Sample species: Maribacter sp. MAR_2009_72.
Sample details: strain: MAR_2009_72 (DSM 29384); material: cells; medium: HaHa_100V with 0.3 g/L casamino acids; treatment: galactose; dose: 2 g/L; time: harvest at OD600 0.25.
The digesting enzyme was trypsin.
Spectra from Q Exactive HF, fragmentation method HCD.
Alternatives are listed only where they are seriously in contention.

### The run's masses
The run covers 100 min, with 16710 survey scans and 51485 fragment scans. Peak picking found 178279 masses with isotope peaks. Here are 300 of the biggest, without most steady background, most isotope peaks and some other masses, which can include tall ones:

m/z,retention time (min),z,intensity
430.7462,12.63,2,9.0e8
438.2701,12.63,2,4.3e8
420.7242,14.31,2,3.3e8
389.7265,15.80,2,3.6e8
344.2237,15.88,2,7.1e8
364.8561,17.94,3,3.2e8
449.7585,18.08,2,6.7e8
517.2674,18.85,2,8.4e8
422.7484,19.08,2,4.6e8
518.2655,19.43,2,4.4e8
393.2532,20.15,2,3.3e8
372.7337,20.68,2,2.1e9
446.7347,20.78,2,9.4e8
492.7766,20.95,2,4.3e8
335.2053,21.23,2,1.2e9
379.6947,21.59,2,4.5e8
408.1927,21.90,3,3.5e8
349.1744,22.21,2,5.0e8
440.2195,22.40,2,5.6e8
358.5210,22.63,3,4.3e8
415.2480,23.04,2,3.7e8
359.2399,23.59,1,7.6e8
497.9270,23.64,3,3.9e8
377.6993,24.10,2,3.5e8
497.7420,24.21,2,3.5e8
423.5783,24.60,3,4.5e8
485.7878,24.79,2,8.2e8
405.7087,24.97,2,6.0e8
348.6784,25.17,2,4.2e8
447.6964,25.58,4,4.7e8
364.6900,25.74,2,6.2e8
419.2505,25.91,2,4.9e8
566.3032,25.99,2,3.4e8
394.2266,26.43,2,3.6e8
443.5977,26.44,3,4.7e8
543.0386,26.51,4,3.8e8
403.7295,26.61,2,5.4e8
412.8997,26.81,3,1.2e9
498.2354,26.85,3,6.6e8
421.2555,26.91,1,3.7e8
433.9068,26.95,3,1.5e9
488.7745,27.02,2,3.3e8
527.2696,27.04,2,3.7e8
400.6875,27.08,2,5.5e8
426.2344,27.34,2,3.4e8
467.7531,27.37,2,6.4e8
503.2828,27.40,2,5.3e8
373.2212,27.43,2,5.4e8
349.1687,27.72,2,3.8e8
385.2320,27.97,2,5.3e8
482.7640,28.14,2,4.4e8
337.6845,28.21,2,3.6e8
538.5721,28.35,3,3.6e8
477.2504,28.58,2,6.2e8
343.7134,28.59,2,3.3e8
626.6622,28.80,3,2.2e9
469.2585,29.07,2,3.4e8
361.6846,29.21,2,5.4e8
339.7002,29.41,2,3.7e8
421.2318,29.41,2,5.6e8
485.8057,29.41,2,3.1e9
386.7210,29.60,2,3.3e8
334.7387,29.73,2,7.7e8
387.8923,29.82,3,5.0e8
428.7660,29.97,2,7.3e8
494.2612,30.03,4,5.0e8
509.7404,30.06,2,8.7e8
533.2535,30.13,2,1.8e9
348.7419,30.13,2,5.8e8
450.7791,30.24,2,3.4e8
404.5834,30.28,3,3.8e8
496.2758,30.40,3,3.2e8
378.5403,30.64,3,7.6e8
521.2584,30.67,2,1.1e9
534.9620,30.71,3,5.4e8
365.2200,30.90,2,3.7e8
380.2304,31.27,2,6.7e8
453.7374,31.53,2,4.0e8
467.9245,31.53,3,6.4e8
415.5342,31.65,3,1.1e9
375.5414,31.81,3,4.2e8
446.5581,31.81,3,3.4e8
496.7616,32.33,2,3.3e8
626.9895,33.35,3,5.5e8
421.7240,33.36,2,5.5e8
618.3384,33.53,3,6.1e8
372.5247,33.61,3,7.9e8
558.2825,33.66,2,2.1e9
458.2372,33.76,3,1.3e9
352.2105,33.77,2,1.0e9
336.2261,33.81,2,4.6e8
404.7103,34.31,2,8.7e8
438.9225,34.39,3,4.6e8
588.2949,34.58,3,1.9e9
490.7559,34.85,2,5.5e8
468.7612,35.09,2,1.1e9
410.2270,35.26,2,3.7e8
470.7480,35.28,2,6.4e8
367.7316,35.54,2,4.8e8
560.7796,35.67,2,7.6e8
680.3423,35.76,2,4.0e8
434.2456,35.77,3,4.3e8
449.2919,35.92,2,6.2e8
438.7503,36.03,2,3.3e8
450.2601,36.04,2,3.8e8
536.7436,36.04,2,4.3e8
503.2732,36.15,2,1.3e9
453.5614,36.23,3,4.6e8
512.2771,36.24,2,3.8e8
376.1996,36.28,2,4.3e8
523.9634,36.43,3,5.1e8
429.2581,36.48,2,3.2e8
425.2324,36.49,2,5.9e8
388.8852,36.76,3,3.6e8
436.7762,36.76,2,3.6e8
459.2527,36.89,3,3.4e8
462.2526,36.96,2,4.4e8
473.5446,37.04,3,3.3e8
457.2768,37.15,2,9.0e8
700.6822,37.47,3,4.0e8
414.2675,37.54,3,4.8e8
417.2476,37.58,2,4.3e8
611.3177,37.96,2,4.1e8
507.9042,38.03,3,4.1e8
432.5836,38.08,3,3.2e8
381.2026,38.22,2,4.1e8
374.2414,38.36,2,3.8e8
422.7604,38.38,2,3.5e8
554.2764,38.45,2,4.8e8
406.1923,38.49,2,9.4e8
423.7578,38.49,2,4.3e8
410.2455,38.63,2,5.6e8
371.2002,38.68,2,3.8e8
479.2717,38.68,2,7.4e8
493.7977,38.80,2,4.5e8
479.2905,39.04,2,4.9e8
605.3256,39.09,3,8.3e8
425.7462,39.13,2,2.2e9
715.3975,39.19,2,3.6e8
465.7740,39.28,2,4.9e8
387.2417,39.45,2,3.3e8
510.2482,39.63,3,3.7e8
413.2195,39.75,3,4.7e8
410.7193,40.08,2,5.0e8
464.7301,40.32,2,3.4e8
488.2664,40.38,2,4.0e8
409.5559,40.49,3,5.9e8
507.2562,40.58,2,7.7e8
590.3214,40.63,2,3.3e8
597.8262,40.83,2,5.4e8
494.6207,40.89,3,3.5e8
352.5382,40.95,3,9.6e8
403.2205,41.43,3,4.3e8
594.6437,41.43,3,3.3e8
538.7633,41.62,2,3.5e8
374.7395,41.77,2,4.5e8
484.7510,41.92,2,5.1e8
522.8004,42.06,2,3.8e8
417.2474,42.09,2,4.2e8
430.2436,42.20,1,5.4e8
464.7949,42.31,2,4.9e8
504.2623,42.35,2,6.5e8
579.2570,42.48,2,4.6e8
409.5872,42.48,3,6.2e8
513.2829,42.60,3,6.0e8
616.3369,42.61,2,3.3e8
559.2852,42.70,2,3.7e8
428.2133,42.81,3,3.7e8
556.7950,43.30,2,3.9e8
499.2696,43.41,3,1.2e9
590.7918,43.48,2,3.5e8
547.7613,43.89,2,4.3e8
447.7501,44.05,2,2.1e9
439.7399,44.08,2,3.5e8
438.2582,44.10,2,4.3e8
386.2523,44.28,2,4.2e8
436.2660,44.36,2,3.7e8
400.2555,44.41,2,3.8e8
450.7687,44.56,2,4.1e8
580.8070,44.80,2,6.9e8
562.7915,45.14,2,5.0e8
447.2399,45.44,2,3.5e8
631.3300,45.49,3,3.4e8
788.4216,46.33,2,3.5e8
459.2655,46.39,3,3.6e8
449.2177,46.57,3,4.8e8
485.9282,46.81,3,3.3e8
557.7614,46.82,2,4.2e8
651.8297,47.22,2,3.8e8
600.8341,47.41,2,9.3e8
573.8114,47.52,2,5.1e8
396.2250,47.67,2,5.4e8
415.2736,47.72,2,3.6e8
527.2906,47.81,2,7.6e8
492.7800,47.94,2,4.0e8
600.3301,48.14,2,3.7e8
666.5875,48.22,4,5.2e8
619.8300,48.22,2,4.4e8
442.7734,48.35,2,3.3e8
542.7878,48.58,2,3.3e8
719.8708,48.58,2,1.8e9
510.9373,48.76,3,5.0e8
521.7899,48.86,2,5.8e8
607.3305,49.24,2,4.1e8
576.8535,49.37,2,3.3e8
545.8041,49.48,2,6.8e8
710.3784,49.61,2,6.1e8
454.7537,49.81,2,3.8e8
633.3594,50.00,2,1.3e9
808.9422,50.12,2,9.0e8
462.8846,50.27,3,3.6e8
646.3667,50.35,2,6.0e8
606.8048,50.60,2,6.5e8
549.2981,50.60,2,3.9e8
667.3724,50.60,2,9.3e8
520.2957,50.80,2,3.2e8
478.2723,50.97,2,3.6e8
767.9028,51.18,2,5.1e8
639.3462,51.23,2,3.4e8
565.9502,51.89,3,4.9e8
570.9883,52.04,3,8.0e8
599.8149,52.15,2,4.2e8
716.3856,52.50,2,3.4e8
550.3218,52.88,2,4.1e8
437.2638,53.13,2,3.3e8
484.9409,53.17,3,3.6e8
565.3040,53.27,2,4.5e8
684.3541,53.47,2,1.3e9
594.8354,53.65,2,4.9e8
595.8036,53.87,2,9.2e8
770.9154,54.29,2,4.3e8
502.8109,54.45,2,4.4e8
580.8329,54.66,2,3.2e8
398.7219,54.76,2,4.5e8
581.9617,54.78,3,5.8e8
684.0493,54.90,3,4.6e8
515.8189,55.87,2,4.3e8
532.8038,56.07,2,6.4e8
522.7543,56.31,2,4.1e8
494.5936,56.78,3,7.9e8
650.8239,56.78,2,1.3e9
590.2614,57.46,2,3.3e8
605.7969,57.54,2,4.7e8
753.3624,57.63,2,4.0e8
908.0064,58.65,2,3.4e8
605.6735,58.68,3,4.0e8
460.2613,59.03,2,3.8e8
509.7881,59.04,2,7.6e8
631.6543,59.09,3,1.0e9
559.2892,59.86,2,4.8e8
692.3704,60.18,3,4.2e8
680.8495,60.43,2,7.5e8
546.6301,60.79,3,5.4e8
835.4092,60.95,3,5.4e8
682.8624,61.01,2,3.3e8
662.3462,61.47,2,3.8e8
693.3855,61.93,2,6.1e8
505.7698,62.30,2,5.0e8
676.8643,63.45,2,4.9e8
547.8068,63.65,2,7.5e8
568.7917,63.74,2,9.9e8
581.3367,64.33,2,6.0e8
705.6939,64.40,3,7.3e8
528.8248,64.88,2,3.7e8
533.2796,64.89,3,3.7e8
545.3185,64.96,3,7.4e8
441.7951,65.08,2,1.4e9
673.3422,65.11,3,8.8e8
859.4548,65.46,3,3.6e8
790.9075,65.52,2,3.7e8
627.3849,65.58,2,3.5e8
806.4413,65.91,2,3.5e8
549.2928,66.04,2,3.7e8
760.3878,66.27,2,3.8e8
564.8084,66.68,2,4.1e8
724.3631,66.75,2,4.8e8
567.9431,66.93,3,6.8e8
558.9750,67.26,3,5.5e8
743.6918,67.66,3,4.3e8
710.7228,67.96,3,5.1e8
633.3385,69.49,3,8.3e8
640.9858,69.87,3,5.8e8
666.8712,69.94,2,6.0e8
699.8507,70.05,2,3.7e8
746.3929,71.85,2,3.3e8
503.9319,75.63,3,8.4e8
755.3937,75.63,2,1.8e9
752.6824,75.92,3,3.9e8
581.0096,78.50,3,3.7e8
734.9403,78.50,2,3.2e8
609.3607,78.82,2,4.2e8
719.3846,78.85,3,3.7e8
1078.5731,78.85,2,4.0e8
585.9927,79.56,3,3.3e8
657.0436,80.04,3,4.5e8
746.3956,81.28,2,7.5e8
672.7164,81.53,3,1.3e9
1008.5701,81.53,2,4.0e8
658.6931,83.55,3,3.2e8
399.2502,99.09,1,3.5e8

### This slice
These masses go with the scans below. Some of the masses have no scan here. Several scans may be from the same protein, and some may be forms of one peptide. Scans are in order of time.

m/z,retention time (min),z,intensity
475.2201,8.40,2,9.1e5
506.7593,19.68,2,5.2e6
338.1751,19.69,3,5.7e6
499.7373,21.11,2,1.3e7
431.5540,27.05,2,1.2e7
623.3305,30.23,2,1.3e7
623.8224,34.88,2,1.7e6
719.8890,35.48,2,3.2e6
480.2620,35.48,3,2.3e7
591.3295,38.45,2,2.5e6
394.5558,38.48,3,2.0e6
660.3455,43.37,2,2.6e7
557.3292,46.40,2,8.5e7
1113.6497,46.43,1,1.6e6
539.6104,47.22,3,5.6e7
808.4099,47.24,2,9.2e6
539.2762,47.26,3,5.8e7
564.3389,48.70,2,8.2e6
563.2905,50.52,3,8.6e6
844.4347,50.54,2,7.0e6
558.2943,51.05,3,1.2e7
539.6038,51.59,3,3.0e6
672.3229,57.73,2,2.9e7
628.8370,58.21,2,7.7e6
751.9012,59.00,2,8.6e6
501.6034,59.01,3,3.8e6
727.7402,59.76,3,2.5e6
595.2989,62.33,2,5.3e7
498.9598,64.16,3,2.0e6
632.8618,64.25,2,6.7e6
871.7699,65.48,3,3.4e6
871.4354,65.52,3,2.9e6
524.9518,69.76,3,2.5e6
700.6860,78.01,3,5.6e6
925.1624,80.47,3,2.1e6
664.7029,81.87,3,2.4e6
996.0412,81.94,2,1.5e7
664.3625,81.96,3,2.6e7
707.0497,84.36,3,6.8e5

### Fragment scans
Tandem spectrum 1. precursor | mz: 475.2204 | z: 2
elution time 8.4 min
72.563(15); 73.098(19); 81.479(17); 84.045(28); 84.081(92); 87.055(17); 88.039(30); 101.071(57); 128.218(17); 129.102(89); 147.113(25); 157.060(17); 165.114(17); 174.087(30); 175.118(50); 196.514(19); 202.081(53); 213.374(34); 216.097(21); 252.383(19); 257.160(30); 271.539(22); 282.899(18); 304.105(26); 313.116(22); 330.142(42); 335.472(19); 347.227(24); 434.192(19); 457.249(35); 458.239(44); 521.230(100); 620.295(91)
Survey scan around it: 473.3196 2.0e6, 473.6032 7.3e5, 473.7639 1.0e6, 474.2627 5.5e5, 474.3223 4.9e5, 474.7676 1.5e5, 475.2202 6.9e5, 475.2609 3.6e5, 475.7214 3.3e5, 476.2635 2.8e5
Assigned peaks: y1 +R 175.118; y4 +SGD 434.192; y5 +S 521.230; y6 +V 620.295; b2 +NS 202.081; b3 +Q 330.142; b3-NH3 313.116; a1 87.055; a2 174.087; imm. Q-NH3 84.045; imm. D 88.039; imm. Q 101.071
Candidate: NSQVSSGDR, 0.99
From: Peptide chain release factor 1 (prfA, A0A1H4P6R1, Maribacter dokdonensis)

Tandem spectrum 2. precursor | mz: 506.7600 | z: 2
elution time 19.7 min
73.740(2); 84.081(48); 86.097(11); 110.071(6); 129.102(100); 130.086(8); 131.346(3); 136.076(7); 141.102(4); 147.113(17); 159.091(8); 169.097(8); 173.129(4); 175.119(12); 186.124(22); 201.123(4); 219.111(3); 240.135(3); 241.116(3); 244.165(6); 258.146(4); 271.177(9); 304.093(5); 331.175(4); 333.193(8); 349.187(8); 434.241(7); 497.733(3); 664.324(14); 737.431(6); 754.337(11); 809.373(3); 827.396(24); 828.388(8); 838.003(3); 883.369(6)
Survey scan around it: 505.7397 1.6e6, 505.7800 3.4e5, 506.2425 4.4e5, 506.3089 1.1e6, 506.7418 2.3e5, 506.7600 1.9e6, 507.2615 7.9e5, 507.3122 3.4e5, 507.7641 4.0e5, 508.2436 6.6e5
Assigned peaks: y1 +K 147.113; y2 +W 333.193; y3 +T 434.241; y5 +TE 664.324; y6 +Y 827.396; b2 +GK 186.124; b3 +Y 349.187; y1-H2O 129.102; y1-NH3 130.086; b2-NH3 169.097; b3-H2O 331.175; imm. K-NH3 84.081; imm. Y 136.076; imm. W 159.091
Candidate: GKYTETWK, 0.90

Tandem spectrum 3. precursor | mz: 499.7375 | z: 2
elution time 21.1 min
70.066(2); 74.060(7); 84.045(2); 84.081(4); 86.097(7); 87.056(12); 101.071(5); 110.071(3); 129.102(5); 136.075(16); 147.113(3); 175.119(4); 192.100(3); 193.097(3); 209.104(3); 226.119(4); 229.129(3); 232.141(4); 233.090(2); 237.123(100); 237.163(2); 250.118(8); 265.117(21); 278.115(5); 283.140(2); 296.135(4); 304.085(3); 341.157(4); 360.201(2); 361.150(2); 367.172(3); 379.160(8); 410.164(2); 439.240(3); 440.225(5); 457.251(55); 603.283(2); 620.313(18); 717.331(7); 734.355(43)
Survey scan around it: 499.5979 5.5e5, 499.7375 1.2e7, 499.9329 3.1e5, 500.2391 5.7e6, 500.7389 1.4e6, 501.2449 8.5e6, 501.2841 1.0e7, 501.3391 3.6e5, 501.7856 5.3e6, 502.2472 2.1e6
Assigned peaks: y1 +R 175.119; y2 +G 232.141; y3 +Q 360.201; y4 +P 457.251; y4^2+ 229.129; y5 +Y 620.313; y6 +N 734.355; b2 +TY 265.117; b3 +N 379.160; y4-H2O 439.240; y4-NH3 440.225; y5-NH3 603.283; y6-NH3 717.331; b3-H2O 361.150; a1 74.060; a2 237.123; int(PQ) 226.119; int(YN-CO) 250.118; int(YN) 278.115; int(PQG) 283.140; imm. P 70.066; imm. Q-NH3 84.045; imm. N 87.056; imm. Q 101.071; imm. Y 136.075
Candidate: TYNYPQGR, 0.99
From: Peptide chain release factor 1 (prfA, A0A1H4P6R1, Maribacter dokdonensis)

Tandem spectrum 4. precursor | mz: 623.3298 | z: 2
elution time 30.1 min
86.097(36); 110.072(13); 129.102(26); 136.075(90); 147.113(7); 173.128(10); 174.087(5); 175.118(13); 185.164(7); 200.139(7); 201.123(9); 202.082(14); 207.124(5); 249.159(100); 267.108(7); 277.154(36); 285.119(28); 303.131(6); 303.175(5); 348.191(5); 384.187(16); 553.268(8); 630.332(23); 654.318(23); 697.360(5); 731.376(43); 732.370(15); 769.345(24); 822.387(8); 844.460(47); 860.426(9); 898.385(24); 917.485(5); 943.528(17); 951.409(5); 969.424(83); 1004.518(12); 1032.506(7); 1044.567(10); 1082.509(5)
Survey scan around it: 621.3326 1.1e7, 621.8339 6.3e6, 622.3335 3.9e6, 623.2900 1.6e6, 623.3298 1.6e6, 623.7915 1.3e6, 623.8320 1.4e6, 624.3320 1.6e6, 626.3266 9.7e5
Assigned peaks: y1 +R 175.118; y6 630.332; y7 +T 731.376; y8 +L 844.460; y9 +V 943.528; y10 +T 1044.567; b2 +NS 202.082; b3 +T 303.131; b3-H2O 285.119; b4-H2O 384.187; a2 174.087; imm. L/I 86.097
Candidate: NSTVLTGNNLGR, 0.99
From: NADH-FMN oxidoreductase RutF, flavin reductase (DIM6/NTAB) family (SAMN05192545_0133, A0ABY0TYV8, Maribacter dokdonensis)

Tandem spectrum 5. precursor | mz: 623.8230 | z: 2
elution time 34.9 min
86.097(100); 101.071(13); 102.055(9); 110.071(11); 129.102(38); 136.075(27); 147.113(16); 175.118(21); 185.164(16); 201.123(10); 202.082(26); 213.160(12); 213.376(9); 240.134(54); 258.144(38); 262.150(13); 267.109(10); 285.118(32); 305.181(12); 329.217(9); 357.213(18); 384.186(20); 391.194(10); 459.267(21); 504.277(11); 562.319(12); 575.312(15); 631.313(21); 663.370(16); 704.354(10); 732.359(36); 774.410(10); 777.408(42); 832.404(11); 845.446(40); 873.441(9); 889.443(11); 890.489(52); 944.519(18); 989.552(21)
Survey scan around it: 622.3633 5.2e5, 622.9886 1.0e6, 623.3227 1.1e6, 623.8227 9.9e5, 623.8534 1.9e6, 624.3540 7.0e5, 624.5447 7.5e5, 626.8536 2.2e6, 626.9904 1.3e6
Against scan 4, this peptide measures about 0.99 Da heavier. Recurring here: that scan's b2 and y1. Shifted by that mass: that scan's y6 to 631.313, y7 to 732.359, y8 to 845.446, y9 to 944.519.
Assigned peaks: y1 +R 175.118; y4 +NLG 459.267; y6 +GN(deam) 631.313; y7 +T 732.359; y8 +L 845.446; y9 +V 944.519; b2 +NS 202.082; b3-H2O 285.118; b4-H2O 384.186; imm. L/I 86.097
Candidate: NSTVLTGN(deam)NLGR, 0.95
From: NADH-FMN oxidoreductase RutF, flavin reductase (DIM6/NTAB) family (SAMN05192545_0133, A0ABY0TYV8, Maribacter dokdonensis)

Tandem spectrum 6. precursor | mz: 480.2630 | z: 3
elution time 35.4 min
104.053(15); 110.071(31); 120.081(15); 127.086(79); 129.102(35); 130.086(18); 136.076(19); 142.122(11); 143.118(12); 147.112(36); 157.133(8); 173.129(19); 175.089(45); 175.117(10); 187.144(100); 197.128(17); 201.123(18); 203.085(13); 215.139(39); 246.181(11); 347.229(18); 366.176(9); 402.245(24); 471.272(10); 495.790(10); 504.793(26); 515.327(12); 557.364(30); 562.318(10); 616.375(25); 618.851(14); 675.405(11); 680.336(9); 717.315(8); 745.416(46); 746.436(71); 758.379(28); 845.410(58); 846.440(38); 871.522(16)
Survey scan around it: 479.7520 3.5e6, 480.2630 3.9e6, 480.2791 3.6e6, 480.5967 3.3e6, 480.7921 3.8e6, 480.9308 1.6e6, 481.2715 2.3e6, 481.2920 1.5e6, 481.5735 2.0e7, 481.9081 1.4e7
Assigned peaks: y1 +K 147.112; y2 +V 246.181; y3 +T 347.229; y5 +PI 557.364; y8 +SNL 871.522; y9^2+ +H 504.793; y11^2+ +VE 618.851; b2 +AM 203.085; y1-H2O 129.102; y1-NH3 130.086; y9-H2O^2+ 495.790; a2 175.089; int(VEH) 366.176; imm. M 104.053; imm. H 110.071
Candidate: AMVEHSNLPITVK, 0.99
From: tRNA-dihydrouridine synthase (SAMN05192540_1114, A0A1H4KY93, Maribacter dokdonensis)

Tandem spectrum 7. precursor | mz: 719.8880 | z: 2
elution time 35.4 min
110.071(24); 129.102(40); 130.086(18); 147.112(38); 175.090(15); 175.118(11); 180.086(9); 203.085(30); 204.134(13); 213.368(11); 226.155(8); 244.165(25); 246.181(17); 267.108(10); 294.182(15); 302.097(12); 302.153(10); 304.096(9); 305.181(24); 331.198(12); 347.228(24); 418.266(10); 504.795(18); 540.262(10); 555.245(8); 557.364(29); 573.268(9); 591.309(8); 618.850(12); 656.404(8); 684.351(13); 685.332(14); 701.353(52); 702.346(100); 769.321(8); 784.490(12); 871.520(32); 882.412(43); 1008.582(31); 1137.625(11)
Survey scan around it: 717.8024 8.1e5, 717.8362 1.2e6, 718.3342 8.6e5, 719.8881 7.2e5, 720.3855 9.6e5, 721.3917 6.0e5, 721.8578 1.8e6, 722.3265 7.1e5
The same neutral mass as scan 6, in a different charge state and at about the same time. The peaks in common include that scan's b2, y1, y2, y3, y5, y8, y9^2+ and y11^2+.
Assigned peaks: y1 +K 147.112; y2 +V 246.181; y3 +T 347.228; y5 +PI 557.364; y7 +NL 784.490; y8 +S 871.520; y9 +H 1008.582; y9^2+ 504.795; y10 +E 1137.625; y11^2+ +V 618.850; b2 +AM 203.085; b3 +V 302.153; b7 769.321; b8 +L 882.412; y1-H2O 129.102; y1-NH3 130.086; a2 175.090; int(EH) 267.108; imm. H 110.071
Candidate: AMVEHSNLPITVK, 0.99
From: tRNA-dihydrouridine synthase (SAMN05192540_1114, A0A1H4KY93, Maribacter dokdonensis)

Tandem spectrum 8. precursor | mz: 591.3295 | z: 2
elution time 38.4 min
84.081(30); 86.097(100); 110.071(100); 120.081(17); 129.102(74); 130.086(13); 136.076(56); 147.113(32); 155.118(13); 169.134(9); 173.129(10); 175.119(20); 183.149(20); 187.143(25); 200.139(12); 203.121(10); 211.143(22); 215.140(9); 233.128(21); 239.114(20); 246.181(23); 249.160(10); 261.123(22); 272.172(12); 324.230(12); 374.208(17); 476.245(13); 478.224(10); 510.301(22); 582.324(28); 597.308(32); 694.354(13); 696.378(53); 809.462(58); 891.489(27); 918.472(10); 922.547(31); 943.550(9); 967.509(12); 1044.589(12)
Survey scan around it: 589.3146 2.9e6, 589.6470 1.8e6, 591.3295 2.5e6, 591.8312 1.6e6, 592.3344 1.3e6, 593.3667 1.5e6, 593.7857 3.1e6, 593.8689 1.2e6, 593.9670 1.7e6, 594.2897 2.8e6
Assigned peaks: y1 +K 147.113; y2 +V 246.181; y8 943.550; y9 +T 1044.589; b2 +HT 239.114; b6 694.354; y1-H2O 129.102; y1-NH3 130.086; b8-H2O 918.472; precursor-H2O^2+ 582.324; imm. K-NH3 84.081; imm. L/I 86.097; imm. H 110.071
Candidate: HTLENVLEVK, 0.99
From: NADH-FMN oxidoreductase RutF, flavin reductase (DIM6/NTAB) family (SAMN05192545_0133, A0ABY0TYV8, Maribacter dokdonensis)

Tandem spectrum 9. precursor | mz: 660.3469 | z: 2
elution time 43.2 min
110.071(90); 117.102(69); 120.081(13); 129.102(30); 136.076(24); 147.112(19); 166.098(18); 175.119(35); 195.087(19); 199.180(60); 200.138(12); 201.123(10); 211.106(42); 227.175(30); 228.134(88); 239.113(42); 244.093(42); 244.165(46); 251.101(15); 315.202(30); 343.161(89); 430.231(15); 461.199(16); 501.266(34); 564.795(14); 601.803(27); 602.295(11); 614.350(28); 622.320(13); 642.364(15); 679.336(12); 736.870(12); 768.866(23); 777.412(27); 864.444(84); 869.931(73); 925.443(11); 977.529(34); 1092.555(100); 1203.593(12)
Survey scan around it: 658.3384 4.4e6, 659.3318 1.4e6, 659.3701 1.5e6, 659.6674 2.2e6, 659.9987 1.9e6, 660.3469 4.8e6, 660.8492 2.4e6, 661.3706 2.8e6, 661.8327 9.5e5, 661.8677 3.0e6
Assigned peaks: y1 +K 147.112; y2 +P 244.165; y3 +A 315.202; y4 +D 430.231; y5 +A 501.266; y6 +I 614.350; y7 +Y 777.412; y8 +S 864.444; y9 +I 977.529; y10 +D 1092.555; b2 +VQ 228.134; b3 +D 343.161; y1-H2O 129.102; y11-NH3 1203.593; y11-H2O^2+ 601.803; y11-NH3^2+ 602.295; b2-NH3 211.106; a2 200.138; int(IS) 201.123; int(QD) 244.093; int(SY) 251.101; imm. Y 136.076
Candidate: VQDISYIADAPK, 0.99

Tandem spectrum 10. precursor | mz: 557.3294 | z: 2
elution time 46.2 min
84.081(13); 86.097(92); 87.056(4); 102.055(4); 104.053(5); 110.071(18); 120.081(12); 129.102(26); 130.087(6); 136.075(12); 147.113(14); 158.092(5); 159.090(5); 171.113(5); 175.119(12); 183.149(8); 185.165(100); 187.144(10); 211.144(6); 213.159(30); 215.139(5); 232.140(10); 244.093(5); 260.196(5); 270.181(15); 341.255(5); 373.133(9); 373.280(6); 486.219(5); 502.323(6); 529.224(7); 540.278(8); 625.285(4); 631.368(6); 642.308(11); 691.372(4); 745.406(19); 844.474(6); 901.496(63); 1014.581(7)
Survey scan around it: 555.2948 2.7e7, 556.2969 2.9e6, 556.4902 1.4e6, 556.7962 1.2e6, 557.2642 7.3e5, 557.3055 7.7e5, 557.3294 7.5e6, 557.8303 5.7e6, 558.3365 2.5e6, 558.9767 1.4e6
Assigned peaks: y1 +K 147.113; y2 +I 260.196; y3 +I 373.280; y4 +E 502.323; y5 +E 631.368; y6 +N 745.406; y7 +V 844.474; y8 +G 901.496; y9 +L 1014.581; b2 +VL 213.159; b3 +G 270.181; y1-H2O 129.102; y1-NH3 130.087; a2 185.165; int(LG) 171.113; int(NE) 244.093; int(NEE) 373.133; int(NEEI) 486.219; imm. K-NH3 84.081; imm. L/I 86.097; imm. N 87.056; imm. E 102.055
Candidate: VLGVNEEIIK, 0.99

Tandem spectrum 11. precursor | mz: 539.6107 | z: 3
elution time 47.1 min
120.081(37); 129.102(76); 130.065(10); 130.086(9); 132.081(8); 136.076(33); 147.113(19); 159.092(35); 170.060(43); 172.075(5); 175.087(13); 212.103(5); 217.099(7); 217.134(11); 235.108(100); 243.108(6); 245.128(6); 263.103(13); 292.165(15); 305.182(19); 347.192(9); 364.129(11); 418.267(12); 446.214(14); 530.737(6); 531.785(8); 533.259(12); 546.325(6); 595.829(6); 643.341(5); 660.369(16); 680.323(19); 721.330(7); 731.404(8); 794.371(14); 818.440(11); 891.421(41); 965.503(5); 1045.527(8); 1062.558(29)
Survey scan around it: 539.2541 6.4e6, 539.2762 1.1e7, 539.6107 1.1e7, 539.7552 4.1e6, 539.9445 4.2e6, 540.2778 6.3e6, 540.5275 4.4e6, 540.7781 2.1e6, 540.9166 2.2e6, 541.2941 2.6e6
Assigned peaks: y1 +K 147.113; y3 +SA 305.182; y4 +I 418.267; y5 +Q 546.325; y6 +N 660.369; y7 +A 731.404; y8 +S 818.440; y9 +F 965.503; y10 +P 1062.558; y10^2+ 531.785; y11^2+ +K 595.829; b2 +DF 263.103; y1-H2O 129.102; y1-NH3 130.086; y6-NH3 643.341; y10-NH3 1045.527; a2 235.108; int(PF-CO) 217.134; int(NQ) 243.108; int(PF) 245.128; int(YK) 292.165; imm. F 120.081; imm. Y 136.076
Candidate: DFYKPFSANQISAK selected as M+1, 0.99

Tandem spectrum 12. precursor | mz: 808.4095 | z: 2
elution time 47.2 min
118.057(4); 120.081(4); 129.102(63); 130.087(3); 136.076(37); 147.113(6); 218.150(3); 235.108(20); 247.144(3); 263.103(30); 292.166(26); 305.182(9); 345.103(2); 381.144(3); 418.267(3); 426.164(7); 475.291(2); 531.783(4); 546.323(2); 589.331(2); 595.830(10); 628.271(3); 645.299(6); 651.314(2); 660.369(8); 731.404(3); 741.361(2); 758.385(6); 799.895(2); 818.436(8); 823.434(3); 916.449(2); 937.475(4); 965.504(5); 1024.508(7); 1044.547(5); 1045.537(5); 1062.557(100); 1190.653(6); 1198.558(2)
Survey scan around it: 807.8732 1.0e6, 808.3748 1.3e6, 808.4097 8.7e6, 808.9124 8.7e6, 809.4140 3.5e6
Assigned peaks: y1 +K 147.113; y2 +A 218.150; y3 +S 305.182; y4 +I 418.267; y5 +Q 546.323; y6 +N 660.369; y7 +A 731.404; y8 +S 818.436; y9 +F 965.504; y10 +P 1062.557; y10^2+ 531.783; y11 +K 1190.653; y11^2+ 595.830; b2 +DF 263.103; b3 +Y 426.164; b5 +KP 651.314; b10 1198.558; y1-H2O 129.102; y1-NH3 130.087; y10-H2O 1044.547; y10-NH3 1045.537; a2 235.108; precursor-NH3^2+ 799.895; int(YK) 292.166; int(PFSANQ) 645.299; imm. F 120.081; imm. Y 136.076
Candidate: DFYKPFSANQISAK, 0.99

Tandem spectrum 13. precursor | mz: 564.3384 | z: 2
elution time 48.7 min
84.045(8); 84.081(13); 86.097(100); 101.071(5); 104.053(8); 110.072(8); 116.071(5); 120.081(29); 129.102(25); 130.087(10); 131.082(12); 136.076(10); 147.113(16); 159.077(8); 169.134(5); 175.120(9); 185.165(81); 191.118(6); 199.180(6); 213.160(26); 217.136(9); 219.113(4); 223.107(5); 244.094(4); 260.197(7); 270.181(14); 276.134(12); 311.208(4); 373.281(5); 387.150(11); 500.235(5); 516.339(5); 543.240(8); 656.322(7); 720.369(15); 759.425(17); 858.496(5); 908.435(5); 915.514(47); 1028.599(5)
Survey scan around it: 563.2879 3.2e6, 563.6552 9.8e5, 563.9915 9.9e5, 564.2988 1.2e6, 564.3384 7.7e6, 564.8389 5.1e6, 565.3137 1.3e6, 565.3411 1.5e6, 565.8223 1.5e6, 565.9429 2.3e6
Relative to scan 10, the neutral mass is about 14.02 Da heavier. Shared peaks include that scan's b2, b3, y1, y2 and y3. Moved by the same mass: that scan's y4 to 516.339, y6 to 759.425, y7 to 858.496, y8 to 915.514, y9 to 1028.599.
Assigned peaks: y1 +K 147.113; y2 +I 260.197; y3 +I 373.281; y4 +E(me) 516.339; y6 +NE 759.425; y7 +V 858.496; y8 +G 915.514; y9 +L 1028.599; b2 +VL 213.160; b3 +G 270.181; y1-H2O 129.102; y1-NH3 130.087; a2 185.165; int(NE) 244.094; int(NEE(me)) 387.150; int(NEE(me)I) 500.235; imm. E-H2O 84.045; imm. K-NH3 84.081; imm. L/I 86.097
Candidate: VLGVNEE(me)IIK, 0.85 / VLGVNE(me)EIIK, 0.05

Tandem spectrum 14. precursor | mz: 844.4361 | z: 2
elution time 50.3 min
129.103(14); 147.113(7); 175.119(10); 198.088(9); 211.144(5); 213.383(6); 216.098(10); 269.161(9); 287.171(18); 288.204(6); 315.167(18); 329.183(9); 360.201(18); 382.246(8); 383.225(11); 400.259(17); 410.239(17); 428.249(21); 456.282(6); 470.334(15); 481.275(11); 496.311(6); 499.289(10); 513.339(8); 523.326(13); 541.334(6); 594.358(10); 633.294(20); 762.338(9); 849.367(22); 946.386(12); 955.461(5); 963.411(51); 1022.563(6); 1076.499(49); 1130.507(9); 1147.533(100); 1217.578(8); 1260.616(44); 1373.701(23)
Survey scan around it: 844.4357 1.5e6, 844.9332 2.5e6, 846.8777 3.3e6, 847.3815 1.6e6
Assigned peaks: y1 +R 175.119; y3 +AN 360.201; y6 +GTD 633.294; y7 +E 762.338; y8 +S 849.367; y9 +N 963.411; y10 +L 1076.499; y11 +A 1147.533; y12 +I 1260.616; y13 +L 1373.701; b3 +GTG 216.098; b4 +V 315.167; b5 +L 428.249; b6 +I 541.334; y9-NH3 946.386; y11-NH3 1130.507; b3-H2O 198.088; b5-H2O 410.239; b6-H2O 523.326; b7-H2O 594.358; a4 287.171; a6 513.339
Candidate: GTGVLIALNSEGTDANR, 0.99

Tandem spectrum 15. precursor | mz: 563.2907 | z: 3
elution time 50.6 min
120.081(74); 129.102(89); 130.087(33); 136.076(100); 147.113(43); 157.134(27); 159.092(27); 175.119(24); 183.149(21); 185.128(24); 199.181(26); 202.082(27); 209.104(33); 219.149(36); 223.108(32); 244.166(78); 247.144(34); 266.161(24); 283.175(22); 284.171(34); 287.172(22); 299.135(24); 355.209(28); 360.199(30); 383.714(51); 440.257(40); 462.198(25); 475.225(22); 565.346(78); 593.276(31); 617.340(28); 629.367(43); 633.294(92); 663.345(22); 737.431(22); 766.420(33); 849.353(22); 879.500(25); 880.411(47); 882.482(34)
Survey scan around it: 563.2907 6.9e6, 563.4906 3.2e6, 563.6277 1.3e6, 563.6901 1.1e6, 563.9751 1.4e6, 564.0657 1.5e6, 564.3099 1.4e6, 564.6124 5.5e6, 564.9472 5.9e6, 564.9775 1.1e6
Same neutral mass as scan 14, at another charge and at about the same time. The peaks in common include scan 14's y1, y3 and y6.
Assigned peaks: y1 +R 175.119; y3 +AN 360.199; y4 +D 475.225; y6 +GT 633.294
Candidate: GTGVLIALNSEGTDANR, 0.90

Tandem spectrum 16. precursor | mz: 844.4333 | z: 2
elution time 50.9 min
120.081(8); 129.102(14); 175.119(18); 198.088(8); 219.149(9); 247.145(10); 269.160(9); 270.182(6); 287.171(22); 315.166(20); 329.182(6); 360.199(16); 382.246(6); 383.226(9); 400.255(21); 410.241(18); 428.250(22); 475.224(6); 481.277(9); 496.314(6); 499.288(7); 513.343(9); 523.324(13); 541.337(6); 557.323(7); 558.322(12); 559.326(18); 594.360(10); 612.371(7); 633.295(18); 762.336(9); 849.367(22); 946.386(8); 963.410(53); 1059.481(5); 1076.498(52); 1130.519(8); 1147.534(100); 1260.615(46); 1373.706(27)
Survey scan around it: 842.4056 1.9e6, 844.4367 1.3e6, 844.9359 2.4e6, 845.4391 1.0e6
The same neutral mass as scan 15, in a different charge state and at about the same time. The peaks in common include scan 15's y1, y3, y4 and y6.
Assigned peaks: y1 +R 175.119; y3 +AN 360.199; y4 +D 475.224; y6 +GT 633.295; y7 +E 762.336; y8 +S 849.367; y9 +N 963.410; y10 +L 1076.498; y11 +A 1147.534; y12 +I 1260.615; y13 +L 1373.706; b4 315.166; b5 +L 428.250; b6 +I 541.337; b7 +A 612.371; y9-NH3 946.386; b3-H2O 198.088; b5-H2O 410.241; b6-H2O 523.324; b7-H2O 594.360; a4 287.171; a5 400.255; a6 513.343; int(GVL) 270.182
Candidate: GTGVLIALNSEGTDANR, 0.99

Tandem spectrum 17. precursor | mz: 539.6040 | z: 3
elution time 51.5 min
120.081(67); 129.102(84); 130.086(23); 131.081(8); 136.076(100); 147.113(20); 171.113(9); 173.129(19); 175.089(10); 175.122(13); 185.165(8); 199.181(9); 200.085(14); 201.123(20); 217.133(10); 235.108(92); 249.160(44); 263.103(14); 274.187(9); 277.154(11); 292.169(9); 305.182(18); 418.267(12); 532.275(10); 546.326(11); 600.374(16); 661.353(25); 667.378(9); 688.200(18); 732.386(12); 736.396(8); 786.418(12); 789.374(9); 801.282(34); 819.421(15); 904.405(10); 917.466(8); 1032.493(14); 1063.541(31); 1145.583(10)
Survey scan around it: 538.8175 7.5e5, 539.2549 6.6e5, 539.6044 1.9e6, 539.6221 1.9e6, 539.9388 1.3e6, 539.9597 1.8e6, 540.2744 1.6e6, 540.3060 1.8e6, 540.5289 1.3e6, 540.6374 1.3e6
Compared with scan 12, this peptide measures about 0.99 Da heavier. Recurring here: scan 12's b2, y1, y3, y4 and y5. Shifted by that mass, divided by the ion's charge: that scan's y6 to 661.353, y7 to 732.386, y8 to 819.421, y10 to 1063.541, y10^2+ to 532.275.
Assigned peaks: y1 +K 147.113; y3 +SA 305.182; y4 +I 418.267; y5 +Q 546.326; y6 +N(deam) 661.353; y7 +A 732.386; y8 +S 819.421; y10 +PF 1063.541; y10^2+ 532.275; b2 +DF 263.103; y1-H2O 129.102; y1-NH3 130.086; y2-NH3 201.123; a2 235.108; imm. F 120.081; imm. Y 136.076
Candidate: DFYKPFSAN(deam)QISAK, 0.95

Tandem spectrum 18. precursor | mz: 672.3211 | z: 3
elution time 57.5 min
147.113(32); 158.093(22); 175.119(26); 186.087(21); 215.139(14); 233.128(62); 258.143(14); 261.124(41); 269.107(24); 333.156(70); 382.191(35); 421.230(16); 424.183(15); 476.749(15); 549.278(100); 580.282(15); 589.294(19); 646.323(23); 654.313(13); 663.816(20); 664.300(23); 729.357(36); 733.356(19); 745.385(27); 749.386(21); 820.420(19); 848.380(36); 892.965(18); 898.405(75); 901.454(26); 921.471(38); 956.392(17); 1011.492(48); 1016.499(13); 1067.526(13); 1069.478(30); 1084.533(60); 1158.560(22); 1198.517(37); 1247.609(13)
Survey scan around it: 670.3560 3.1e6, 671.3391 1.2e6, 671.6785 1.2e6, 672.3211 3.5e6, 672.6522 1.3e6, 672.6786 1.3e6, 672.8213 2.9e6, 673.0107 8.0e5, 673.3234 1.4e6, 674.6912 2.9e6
Assigned peaks: y1 +K 147.113; y6 646.323; y7 +S 733.356; y8 +D 848.380; b2 +MH 269.107; b3 +I 382.191; y2-NH3 261.124
Candidate: MHIPVFGNGDVDSPEAAMK, 0.90
From: tRNA-dihydrouridine synthase (SAMN05192540_1114, A0A1H4KY93, Maribacter dokdonensis)
Another precursor seems to contribute: NAFISFDPNYR, 2+, precursor 672.32. Ions: y1 175.119; b2 186.087; b3 333.156; y4 549.278; y7 898.405; y8 1011.492; y9 1158.560

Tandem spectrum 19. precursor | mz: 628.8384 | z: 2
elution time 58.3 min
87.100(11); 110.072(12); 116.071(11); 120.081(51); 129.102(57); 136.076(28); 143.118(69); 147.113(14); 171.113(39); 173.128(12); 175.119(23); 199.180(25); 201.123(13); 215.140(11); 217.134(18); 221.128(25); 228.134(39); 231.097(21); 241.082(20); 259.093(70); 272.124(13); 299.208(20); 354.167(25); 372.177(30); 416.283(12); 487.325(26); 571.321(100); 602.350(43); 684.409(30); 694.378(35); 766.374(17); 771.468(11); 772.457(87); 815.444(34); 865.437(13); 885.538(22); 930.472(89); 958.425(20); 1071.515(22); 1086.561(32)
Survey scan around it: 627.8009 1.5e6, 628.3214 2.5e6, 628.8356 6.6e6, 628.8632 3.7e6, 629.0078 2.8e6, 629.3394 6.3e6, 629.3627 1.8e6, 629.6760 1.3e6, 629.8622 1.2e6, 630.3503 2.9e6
Assigned peaks: y1 +R 175.119; y5 571.321; y6 +L 684.409; y7 +M 815.444; y8 +D 930.472; y10 +GV 1086.561; b2 +GI 171.113; b3 +G 228.134; a2 143.118; int(GVD) 272.124
Candidate: GIGVDMLPEAVR, 0.99
From: NADH-FMN oxidoreductase RutF, flavin reductase (DIM6/NTAB) family (SAMN05192545_0133, A0ABY0TYV8, Maribacter dokdonensis)

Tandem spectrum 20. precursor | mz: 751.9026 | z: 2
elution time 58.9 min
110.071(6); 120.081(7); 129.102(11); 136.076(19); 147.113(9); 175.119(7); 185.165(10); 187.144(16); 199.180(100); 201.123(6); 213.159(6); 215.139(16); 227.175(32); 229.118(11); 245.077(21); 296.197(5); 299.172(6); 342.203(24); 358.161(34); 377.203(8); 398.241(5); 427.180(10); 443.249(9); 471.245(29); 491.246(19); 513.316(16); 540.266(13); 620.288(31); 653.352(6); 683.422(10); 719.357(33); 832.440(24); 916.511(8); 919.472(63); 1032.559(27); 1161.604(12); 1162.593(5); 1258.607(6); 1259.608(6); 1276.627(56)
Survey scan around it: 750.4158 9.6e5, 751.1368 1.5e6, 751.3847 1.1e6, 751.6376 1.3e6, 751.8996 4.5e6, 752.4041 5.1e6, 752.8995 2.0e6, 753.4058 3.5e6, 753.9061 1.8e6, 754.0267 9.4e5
Assigned peaks: y1 +K 147.113; y3 +TE 377.203; y4 +N 491.246; y5 +E 620.288; y6 +V 719.357; y7 +L 832.440; y8 +S 919.472; y9 +L 1032.559; y10 +E 1161.604; y11 +D 1276.627; b2 +II 227.175; b3 +D 342.203; b4 +E 471.245; y1-H2O 129.102; y11-H2O 1258.607; y11-NH3 1259.608; b6-H2O 653.352; a2 199.180; a4 443.249; int(LV-CO) 185.165; int(LS) 201.123; int(LV) 213.159; int(ID) 229.118; int(DE) 245.077; int(IDE) 358.161
Candidate: IIDELSLVENTEK, 0.99
From: a variant or close relative of Peptide chain release factor 1 (prfA, A0A1H4P6R1, Maribacter dokdonensis)

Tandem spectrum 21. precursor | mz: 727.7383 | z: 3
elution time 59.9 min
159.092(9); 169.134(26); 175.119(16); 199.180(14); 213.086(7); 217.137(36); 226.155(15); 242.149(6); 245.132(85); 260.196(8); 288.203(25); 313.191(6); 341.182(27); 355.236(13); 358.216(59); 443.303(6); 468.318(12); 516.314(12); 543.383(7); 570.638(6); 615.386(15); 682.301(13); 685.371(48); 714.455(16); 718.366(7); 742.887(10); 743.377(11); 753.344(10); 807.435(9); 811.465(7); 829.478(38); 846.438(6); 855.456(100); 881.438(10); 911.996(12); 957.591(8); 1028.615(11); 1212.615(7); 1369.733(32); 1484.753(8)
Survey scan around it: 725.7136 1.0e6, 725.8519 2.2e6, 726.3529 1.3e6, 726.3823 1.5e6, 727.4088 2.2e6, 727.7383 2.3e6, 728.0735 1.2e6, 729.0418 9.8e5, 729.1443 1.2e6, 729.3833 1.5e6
Assigned peaks: y1 +R 175.119; y2 +I 288.203; y4 +VE 516.314; y5 +V 615.386; y6 +V 714.455; y7 +D 829.478; y9 +AK 1028.615; y12 +PED 1369.733; y12^2+ 685.371; y13 +D 1484.753; y13^2+ 742.887; y15^2+ +PK 855.456; y16^2+ +I 911.996; b2 +LM 245.132; b3 +L 358.216; b7 811.465; a2 217.137; int(DP) 213.086; int(PK) 226.155; int(PKD) 341.182; int(PKDPED) 682.301
Candidate: LMLIPKDPEDAKDVVVEIR selected as M+1, 0.99
From: Peptide chain release factor 1 (prfA, A0A1H4P6R1, Maribacter dokdonensis)

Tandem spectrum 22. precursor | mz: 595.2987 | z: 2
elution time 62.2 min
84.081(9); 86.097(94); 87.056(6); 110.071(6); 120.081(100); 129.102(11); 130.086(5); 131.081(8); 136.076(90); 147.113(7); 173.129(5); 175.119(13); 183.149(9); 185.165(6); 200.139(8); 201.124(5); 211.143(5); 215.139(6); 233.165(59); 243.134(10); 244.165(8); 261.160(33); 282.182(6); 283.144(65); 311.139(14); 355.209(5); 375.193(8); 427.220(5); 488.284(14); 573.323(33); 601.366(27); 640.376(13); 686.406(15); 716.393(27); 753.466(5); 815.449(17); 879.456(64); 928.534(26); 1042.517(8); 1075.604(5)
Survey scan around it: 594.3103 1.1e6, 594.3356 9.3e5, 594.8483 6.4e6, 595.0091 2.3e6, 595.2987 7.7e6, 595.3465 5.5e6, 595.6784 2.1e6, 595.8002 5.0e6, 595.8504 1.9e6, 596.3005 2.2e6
Assigned peaks: y1 +R 175.119; y4 +LAE 488.284; y5 +L 601.366; y6 +D 716.393; y7 +Y 879.456; y8 +Y 1042.517; b2 +FY 311.139; a2 283.144; imm. L/I 86.097; imm. F 120.081; imm. Y 136.076
Candidate: FYYDLLAER, 0.99
Another precursor seems to contribute: IFLELPTVEK, 2+, precursor 594.85. Ions: y1 147.113; b2 261.160; y5 573.323; y6 686.406; y7 815.449; y8 928.534; y9 1075.604

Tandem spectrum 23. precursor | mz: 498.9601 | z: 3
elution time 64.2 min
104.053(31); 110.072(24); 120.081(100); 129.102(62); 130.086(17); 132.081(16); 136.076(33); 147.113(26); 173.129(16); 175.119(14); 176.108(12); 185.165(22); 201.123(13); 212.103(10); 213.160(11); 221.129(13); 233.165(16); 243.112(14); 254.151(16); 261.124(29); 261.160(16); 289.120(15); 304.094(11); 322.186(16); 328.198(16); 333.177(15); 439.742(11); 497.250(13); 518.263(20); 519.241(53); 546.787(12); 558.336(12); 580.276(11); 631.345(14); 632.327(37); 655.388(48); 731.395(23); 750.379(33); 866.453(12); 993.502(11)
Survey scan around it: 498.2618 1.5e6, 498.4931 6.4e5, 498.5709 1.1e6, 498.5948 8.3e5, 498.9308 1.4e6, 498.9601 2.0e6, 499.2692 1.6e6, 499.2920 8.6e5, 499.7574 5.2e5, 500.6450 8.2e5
Assigned peaks: y1 +R 175.119; y5 558.336; y6 +P 655.388; y6^2+ 328.198; b3-H2O 254.151
Candidate: ATVLINDLPNIVGR, 0.60 / other, 0.40

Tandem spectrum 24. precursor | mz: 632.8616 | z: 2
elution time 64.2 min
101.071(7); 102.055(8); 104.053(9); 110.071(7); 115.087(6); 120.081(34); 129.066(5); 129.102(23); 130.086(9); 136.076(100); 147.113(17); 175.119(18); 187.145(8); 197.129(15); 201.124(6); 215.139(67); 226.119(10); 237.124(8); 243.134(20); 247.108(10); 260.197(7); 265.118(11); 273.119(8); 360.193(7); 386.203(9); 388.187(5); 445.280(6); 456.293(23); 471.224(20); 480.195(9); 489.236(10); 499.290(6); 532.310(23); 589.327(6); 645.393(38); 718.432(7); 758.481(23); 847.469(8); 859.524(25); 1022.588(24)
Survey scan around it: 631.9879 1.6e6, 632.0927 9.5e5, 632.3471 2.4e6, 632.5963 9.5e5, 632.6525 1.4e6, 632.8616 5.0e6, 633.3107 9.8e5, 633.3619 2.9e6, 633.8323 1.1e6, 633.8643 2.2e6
Assigned peaks: y1 +K 147.113; y2 +I 260.197; y4 +NA 445.280; y5 +S 532.310; y6 +L 645.393; y7 +L 758.481; y8 +T 859.524; y9 +Y 1022.588; b2 +EL 243.134; y1-H2O 129.102; y1-NH3 130.086; b3-H2O 388.187; b4-H2O 489.236; a1 102.055; a2 215.139; int(LS) 201.124; int(YT-CO) 237.124; int(YT-H2O) 247.108; int(YT) 265.118; int(SNA) 273.119; int(LSNA) 386.203; imm. Y 136.076
Candidate: ELYTLLSNAIK, 0.99
From: Predicted oxidoreductase, contains short-chain dehydrogenase (SDR) and DUF2520 domains (SAMN05192545_1609, A0ABY0UEQ2, Maribacter dokdonensis)

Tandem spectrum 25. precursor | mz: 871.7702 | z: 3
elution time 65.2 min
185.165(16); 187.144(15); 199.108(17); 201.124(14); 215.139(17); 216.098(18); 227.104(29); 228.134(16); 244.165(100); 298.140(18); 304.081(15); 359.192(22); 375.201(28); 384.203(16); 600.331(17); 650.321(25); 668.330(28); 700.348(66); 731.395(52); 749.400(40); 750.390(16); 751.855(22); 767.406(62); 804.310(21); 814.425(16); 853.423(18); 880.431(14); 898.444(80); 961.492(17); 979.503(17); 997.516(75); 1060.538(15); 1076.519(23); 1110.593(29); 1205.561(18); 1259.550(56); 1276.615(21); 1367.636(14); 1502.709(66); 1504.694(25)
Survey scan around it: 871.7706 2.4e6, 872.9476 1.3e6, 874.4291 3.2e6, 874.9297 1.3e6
Assigned peaks: y2 +PK 244.165; y3 +D 359.192; y5 +QI 600.331; y7 +DV 814.425; y8 +F 961.492; y9 +D 1076.519; y10 +E 1205.561; y11 +A 1276.615; y13 +PE 1502.709; y13^2+ 751.855; b7 668.330; b8 +V 767.406; b8^2+ 384.203; b9 +M 898.444; b10 +V 997.516; b11 +L 1110.593; b7-H2O 650.321; b8-H2O 749.400; b8-H2O^2+ 375.201; b9-H2O 880.431; b10-H2O 979.503; int(PE-CO) 199.108; int(TV) 201.124; int(PE) 227.104; int(VQ) 228.134; int(PEA) 298.140
Candidate: VHTSAATVMVLPEAEDFDVQIDPK selected as M+1, 0.90
From: Peptide chain release factor 1 (prfA, A0A1H4P6R1, Maribacter dokdonensis)

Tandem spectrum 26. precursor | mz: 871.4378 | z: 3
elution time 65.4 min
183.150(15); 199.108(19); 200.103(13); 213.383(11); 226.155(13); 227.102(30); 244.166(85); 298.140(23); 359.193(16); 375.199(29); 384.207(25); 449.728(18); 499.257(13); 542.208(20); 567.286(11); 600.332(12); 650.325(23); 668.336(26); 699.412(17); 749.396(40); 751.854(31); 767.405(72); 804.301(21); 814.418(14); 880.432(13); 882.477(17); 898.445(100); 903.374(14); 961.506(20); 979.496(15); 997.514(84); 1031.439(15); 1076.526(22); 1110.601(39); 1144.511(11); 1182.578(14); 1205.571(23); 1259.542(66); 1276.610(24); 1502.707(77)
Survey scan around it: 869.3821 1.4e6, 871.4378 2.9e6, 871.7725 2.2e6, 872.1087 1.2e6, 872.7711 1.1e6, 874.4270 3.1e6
Assigned peaks: y2 +PK 244.166; y3 +D 359.193; y5 +QI 600.332; y6 +V 699.412; y8 +FD 961.506; y9 +D 1076.526; y10 +E 1205.571; y11 +A 1276.610; y13 +PE 1502.707; y13^2+ 751.854; b6 567.286; b7 +T 668.336; b8 +V 767.405; b8^2+ 384.207; b9 +M 898.445; b9^2+ 449.728; b10 +V 997.514; b10^2+ 499.257; b11 +L 1110.601; y2-H2O 226.155; b7-H2O 650.325; b8-H2O 749.396; b8-H2O^2+ 375.199; b9-H2O 880.432; b10-H2O 979.496; int(PE-CO) 199.108; int(PE) 227.102; int(PEA) 298.140; int(PEAED) 542.208
Candidate: VHTSAATVMVLPEAEDFDVQIDPK, 0.99
From: Peptide chain release factor 1 (prfA, A0A1H4P6R1, Maribacter dokdonensis)

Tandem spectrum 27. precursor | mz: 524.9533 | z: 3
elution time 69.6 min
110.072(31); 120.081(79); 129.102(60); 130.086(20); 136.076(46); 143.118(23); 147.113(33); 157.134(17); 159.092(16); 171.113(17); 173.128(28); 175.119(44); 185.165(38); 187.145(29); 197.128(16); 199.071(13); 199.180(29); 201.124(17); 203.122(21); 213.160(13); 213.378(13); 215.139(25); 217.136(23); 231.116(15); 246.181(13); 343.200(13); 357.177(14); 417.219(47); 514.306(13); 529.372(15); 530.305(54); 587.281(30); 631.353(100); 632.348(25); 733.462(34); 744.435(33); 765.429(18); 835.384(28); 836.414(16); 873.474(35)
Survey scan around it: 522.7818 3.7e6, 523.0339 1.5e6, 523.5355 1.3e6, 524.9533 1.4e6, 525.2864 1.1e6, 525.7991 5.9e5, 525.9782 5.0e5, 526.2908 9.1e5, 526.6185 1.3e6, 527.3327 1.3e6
Assigned peaks: y1 +R 175.119; y3 +QN 417.219; y4 +L 530.305; y5 +T 631.353; y6 +I 744.435; y7 +E 873.474; b2 +MV 231.116; b5 +ENL 587.281; a2 203.122; int(ENL) 357.177
Candidate: MVENLLEITLQNR, 0.99

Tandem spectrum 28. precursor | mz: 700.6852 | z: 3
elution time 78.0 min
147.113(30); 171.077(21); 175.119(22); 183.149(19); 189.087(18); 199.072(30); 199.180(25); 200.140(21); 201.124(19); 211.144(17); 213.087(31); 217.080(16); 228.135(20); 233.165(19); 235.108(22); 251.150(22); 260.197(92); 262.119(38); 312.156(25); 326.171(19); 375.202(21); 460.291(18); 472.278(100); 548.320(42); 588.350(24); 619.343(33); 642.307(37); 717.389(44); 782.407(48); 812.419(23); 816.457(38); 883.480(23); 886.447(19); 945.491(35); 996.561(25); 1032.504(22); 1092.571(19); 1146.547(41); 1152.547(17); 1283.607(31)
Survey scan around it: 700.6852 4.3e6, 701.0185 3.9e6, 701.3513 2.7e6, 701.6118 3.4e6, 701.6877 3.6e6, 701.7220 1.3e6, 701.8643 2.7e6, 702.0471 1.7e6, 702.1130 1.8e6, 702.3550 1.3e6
Assigned peaks: y1 +K 147.113; y2 +L 260.197; y4 +PD 472.278; y5 +F 619.343; y6 +Y 782.407; y8 +SY 1032.504; y9 +N 1146.547; y10 +H 1283.607; y10^2+ 642.307; y13^2+ +NIL 812.419; b2 +ES 217.080; b2-H2O 199.072; b3-H2O 312.156; a2 189.087; int(NI-CO) 200.140; int(SL) 201.124; int(PD) 213.087; int(NI) 228.135; int(LH) 251.150; int(FN) 262.119; int(PDL) 326.171; int(LFN) 375.202
Candidate: ESLFNILHNSYYFPDLK, 0.99

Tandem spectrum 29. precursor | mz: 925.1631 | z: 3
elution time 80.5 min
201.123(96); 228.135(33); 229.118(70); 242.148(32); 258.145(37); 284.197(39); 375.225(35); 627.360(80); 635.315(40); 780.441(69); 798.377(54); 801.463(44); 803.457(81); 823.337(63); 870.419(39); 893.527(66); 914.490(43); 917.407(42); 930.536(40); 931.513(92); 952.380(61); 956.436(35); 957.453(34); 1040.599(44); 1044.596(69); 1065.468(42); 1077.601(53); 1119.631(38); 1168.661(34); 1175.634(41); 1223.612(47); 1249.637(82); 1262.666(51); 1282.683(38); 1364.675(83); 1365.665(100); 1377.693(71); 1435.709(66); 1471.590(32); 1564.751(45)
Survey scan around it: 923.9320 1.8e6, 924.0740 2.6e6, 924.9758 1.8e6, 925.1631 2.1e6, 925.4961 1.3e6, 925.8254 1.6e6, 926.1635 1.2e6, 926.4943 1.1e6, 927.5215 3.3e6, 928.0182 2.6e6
Assigned peaks: y3 +VEK 375.225; y7 803.457; y8 +Q 931.513; y9 +L 1044.596; y10 +M 1175.634; y11 +S 1262.666; y12 +D 1377.693; b7 780.441; b8 +I 893.527; b9 +F 1040.599; b11 +GA 1168.661; b12 +N 1282.683; y2-H2O 258.145; y8-NH3 914.490
Candidate: ERPVGIQIFGANLDSMLQSVEIVEK selected as M+1, 0.99
From: tRNA-dihydrouridine synthase (SAMN05192540_1114, A0A1H4KY93, Maribacter dokdonensis)

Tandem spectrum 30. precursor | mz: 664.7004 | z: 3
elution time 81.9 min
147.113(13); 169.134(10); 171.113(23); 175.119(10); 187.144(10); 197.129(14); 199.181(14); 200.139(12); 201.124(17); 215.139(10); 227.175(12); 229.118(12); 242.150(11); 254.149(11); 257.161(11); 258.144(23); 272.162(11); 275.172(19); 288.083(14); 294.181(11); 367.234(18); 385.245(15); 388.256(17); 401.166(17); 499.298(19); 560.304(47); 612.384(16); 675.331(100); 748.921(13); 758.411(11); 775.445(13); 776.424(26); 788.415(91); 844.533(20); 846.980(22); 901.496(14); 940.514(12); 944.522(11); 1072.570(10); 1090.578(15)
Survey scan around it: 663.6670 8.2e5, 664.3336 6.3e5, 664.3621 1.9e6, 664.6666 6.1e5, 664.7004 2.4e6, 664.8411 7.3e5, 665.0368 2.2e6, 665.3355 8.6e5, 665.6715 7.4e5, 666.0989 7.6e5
Assigned peaks: y1 +K 147.113; y2 +Q 275.172; y3 +I 388.256; y5 +GD 560.304; y6 +D 675.331; y7 +I 788.415; y8 +I 901.496; b2 +IG 171.113; b4 +LT 385.245; b7 +LYD 776.424; b10 +LSN 1090.578; y2-H2O 257.161; y2-NH3 258.144; b4-H2O 367.234; b7-H2O 758.411; b10-H2O 1072.570; int(LT-CO) 187.144; int(LT-H2O) 197.129; int(II-CO) 199.181; int(LS) 201.124; int(LT) 215.139; int(II) 227.175; int(DL) 229.118; int(IQ) 242.150; int(GLT-H2O) 254.149; int(GLT) 272.162; int(DGD) 288.083; int(IDGD) 401.166
Candidate: IGLTLYDLSNIIDGDIQK selected as M+1, 0.95
From: Peptide chain release factor 1 (prfA, A0A1H4P6R1, Maribacter dokdonensis)

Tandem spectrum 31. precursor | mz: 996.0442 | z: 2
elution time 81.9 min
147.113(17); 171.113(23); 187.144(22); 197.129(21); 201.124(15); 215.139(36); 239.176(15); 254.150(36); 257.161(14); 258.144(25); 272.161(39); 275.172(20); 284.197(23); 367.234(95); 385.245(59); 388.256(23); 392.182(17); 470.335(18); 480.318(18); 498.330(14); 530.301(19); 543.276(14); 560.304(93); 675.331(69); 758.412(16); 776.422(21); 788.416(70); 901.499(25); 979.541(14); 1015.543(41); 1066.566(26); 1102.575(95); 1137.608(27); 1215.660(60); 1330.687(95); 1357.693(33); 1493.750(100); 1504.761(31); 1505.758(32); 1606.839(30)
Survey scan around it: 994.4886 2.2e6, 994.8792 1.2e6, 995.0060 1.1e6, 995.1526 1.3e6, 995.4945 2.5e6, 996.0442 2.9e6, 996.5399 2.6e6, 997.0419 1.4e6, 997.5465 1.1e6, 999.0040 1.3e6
Assigned peaks: y1 +K 147.113; y2 +Q 275.172; y3 +I 388.256; y5 +GD 560.304; y6 +D 675.331; y7 +I 788.416; y8 +I 901.499; y9 +N 1015.543; y10 +S 1102.575; y11 +L 1215.660; y12 +D 1330.687; y13 +Y 1493.750; y14 +L 1606.839; b2 +IG 171.113; b3 +L 284.197; b4 +T 385.245; b5 +L 498.330; b7 +YD 776.422; y2-H2O 257.161; y2-NH3 258.144; y5-NH3 543.276; b4-H2O 367.234; b5-H2O 480.318; b7-H2O 758.412; a5 470.335; int(LT-CO) 187.144; int(LT-H2O) 197.129; int(LS) 201.124; int(LT) 215.139; int(GLT-H2O) 254.150; int(GLT) 272.161; int(LYD) 392.182
Candidate: IGLTLYDLSNIIDGDIQK, 0.90
From: Peptide chain release factor 1 (prfA, A0A1H4P6R1, Maribacter dokdonensis)

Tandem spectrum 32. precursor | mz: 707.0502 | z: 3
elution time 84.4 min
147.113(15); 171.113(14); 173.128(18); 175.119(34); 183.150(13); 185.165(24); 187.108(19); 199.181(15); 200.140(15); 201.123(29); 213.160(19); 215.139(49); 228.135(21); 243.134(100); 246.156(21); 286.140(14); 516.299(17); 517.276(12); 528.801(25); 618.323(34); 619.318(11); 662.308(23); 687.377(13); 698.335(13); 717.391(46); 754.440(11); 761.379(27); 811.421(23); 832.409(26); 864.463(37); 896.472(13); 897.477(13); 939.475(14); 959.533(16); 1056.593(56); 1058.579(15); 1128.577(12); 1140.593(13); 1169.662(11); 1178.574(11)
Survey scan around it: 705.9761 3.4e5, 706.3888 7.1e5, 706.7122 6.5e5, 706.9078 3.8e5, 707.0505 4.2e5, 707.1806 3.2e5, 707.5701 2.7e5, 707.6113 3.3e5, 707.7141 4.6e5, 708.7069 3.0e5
Assigned peaks: no assignments
Candidate: none found

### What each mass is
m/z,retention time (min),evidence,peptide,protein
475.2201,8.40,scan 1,NSQVSSGDR,prfA
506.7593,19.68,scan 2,GKYTETWK,-
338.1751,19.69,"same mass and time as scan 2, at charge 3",GKYTETWK,-
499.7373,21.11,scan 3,TYNYPQGR,prfA
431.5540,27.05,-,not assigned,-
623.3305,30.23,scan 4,NSTVLTGNNLGR,"NADH-FMN oxidoreductase RutF, flavin reductase (DIM6/NTAB) family (A0ABY0TYV8)"
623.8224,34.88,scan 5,NSTVLTGN(deam)NLGR,"NADH-FMN oxidoreductase RutF, flavin reductase (DIM6/NTAB) family (A0ABY0TYV8)"
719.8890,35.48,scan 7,AMVEHSNLPITVK,tRNA-dihydrouridine synthase (A0A1H4KY93)
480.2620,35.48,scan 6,AMVEHSNLPITVK,tRNA-dihydrouridine synthase (A0A1H4KY93)
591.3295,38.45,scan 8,HTLENVLEVK,"NADH-FMN oxidoreductase RutF, flavin reductase (DIM6/NTAB) family (A0ABY0TYV8)"
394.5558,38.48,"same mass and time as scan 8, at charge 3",HTLENVLEVK,"NADH-FMN oxidoreductase RutF, flavin reductase (DIM6/NTAB) family (A0ABY0TYV8)"
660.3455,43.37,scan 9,VQDISYIADAPK,-
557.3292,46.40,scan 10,VLGVNEEIIK,-
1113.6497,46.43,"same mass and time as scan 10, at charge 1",VLGVNEEIIK,-
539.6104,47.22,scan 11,DFYKPFSANQISAK selected as M+1,-
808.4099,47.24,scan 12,DFYKPFSANQISAK,-
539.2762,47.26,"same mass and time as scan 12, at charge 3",DFYKPFSANQISAK,-
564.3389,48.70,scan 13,VLGVNEE(me)IIK (site uncertain),-
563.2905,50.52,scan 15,GTGVLIALNSEGTDANR,-
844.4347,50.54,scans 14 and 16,GTGVLIALNSEGTDANR,-
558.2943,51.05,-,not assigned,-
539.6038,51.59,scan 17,DFYKPFSAN(deam)QISAK,-
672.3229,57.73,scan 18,MHIPVFGNGDVDSPEAAMK,tRNA-dihydrouridine synthase (A0A1H4KY93)
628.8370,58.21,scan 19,GIGVDMLPEAVR,"NADH-FMN oxidoreductase RutF, flavin reductase (DIM6/NTAB) family (A0ABY0TYV8)"
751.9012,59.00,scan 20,IIDELSLVENTEK,a variant or close relative of prfA
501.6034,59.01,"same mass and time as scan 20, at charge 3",IIDELSLVENTEK,a variant or close relative of prfA
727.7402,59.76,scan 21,LMLIPKDPEDAKDVVVEIR selected as M+1,prfA
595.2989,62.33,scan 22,FYYDLLAER,-
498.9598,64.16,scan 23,ATVLINDLPNIVGR (uncertain),-
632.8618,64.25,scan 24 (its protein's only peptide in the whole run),ELYTLLSNAIK,"Predicted oxidoreductase, contains short-chain dehydrogenase (SDR) and DUF2520 domains (A0ABY0UEQ2) (rests on one peptide)"
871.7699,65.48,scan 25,VHTSAATVMVLPEAEDFDVQIDPK selected as M+1,prfA
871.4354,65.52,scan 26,VHTSAATVMVLPEAEDFDVQIDPK,prfA
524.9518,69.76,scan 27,MVENLLEITLQNR,-
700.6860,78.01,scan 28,ESLFNILHNSYYFPDLK,-
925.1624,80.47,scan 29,ERPVGIQIFGANLDSMLQSVEIVEK selected as M+1,tRNA-dihydrouridine synthase (A0A1H4KY93)
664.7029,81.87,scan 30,IGLTLYDLSNIIDGDIQK selected as M+1,prfA
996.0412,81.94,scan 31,IGLTLYDLSNIIDGDIQK,prfA
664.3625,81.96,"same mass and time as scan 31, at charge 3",IGLTLYDLSNIIDGDIQK,prfA
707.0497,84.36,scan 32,not assigned,-

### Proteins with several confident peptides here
- Scans 1, 3, 20, 21, 25, 26, 30 and 31: 6 peptides of Peptide chain release factor 1 (prfA, A0A1H4P6R1, Maribacter dokdonensis) or of its close relatives.
- Scans 4, 5, 8 and 19: 3 peptides of NADH-FMN oxidoreductase RutF, flavin reductase (DIM6/NTAB) family (SAMN05192545_0133, A0ABY0TYV8, Maribacter dokdonensis). These scans cover residues 81-90 and 219-242 of its 301 residues.
- Scans 6, 7, 18 and 29: 3 peptides of tRNA-dihydrouridine synthase (SAMN05192540_1114, A0A1H4KY93, Maribacter dokdonensis). These scans cover residues 66-90, 129-141 and 197-215 of its 332 residues.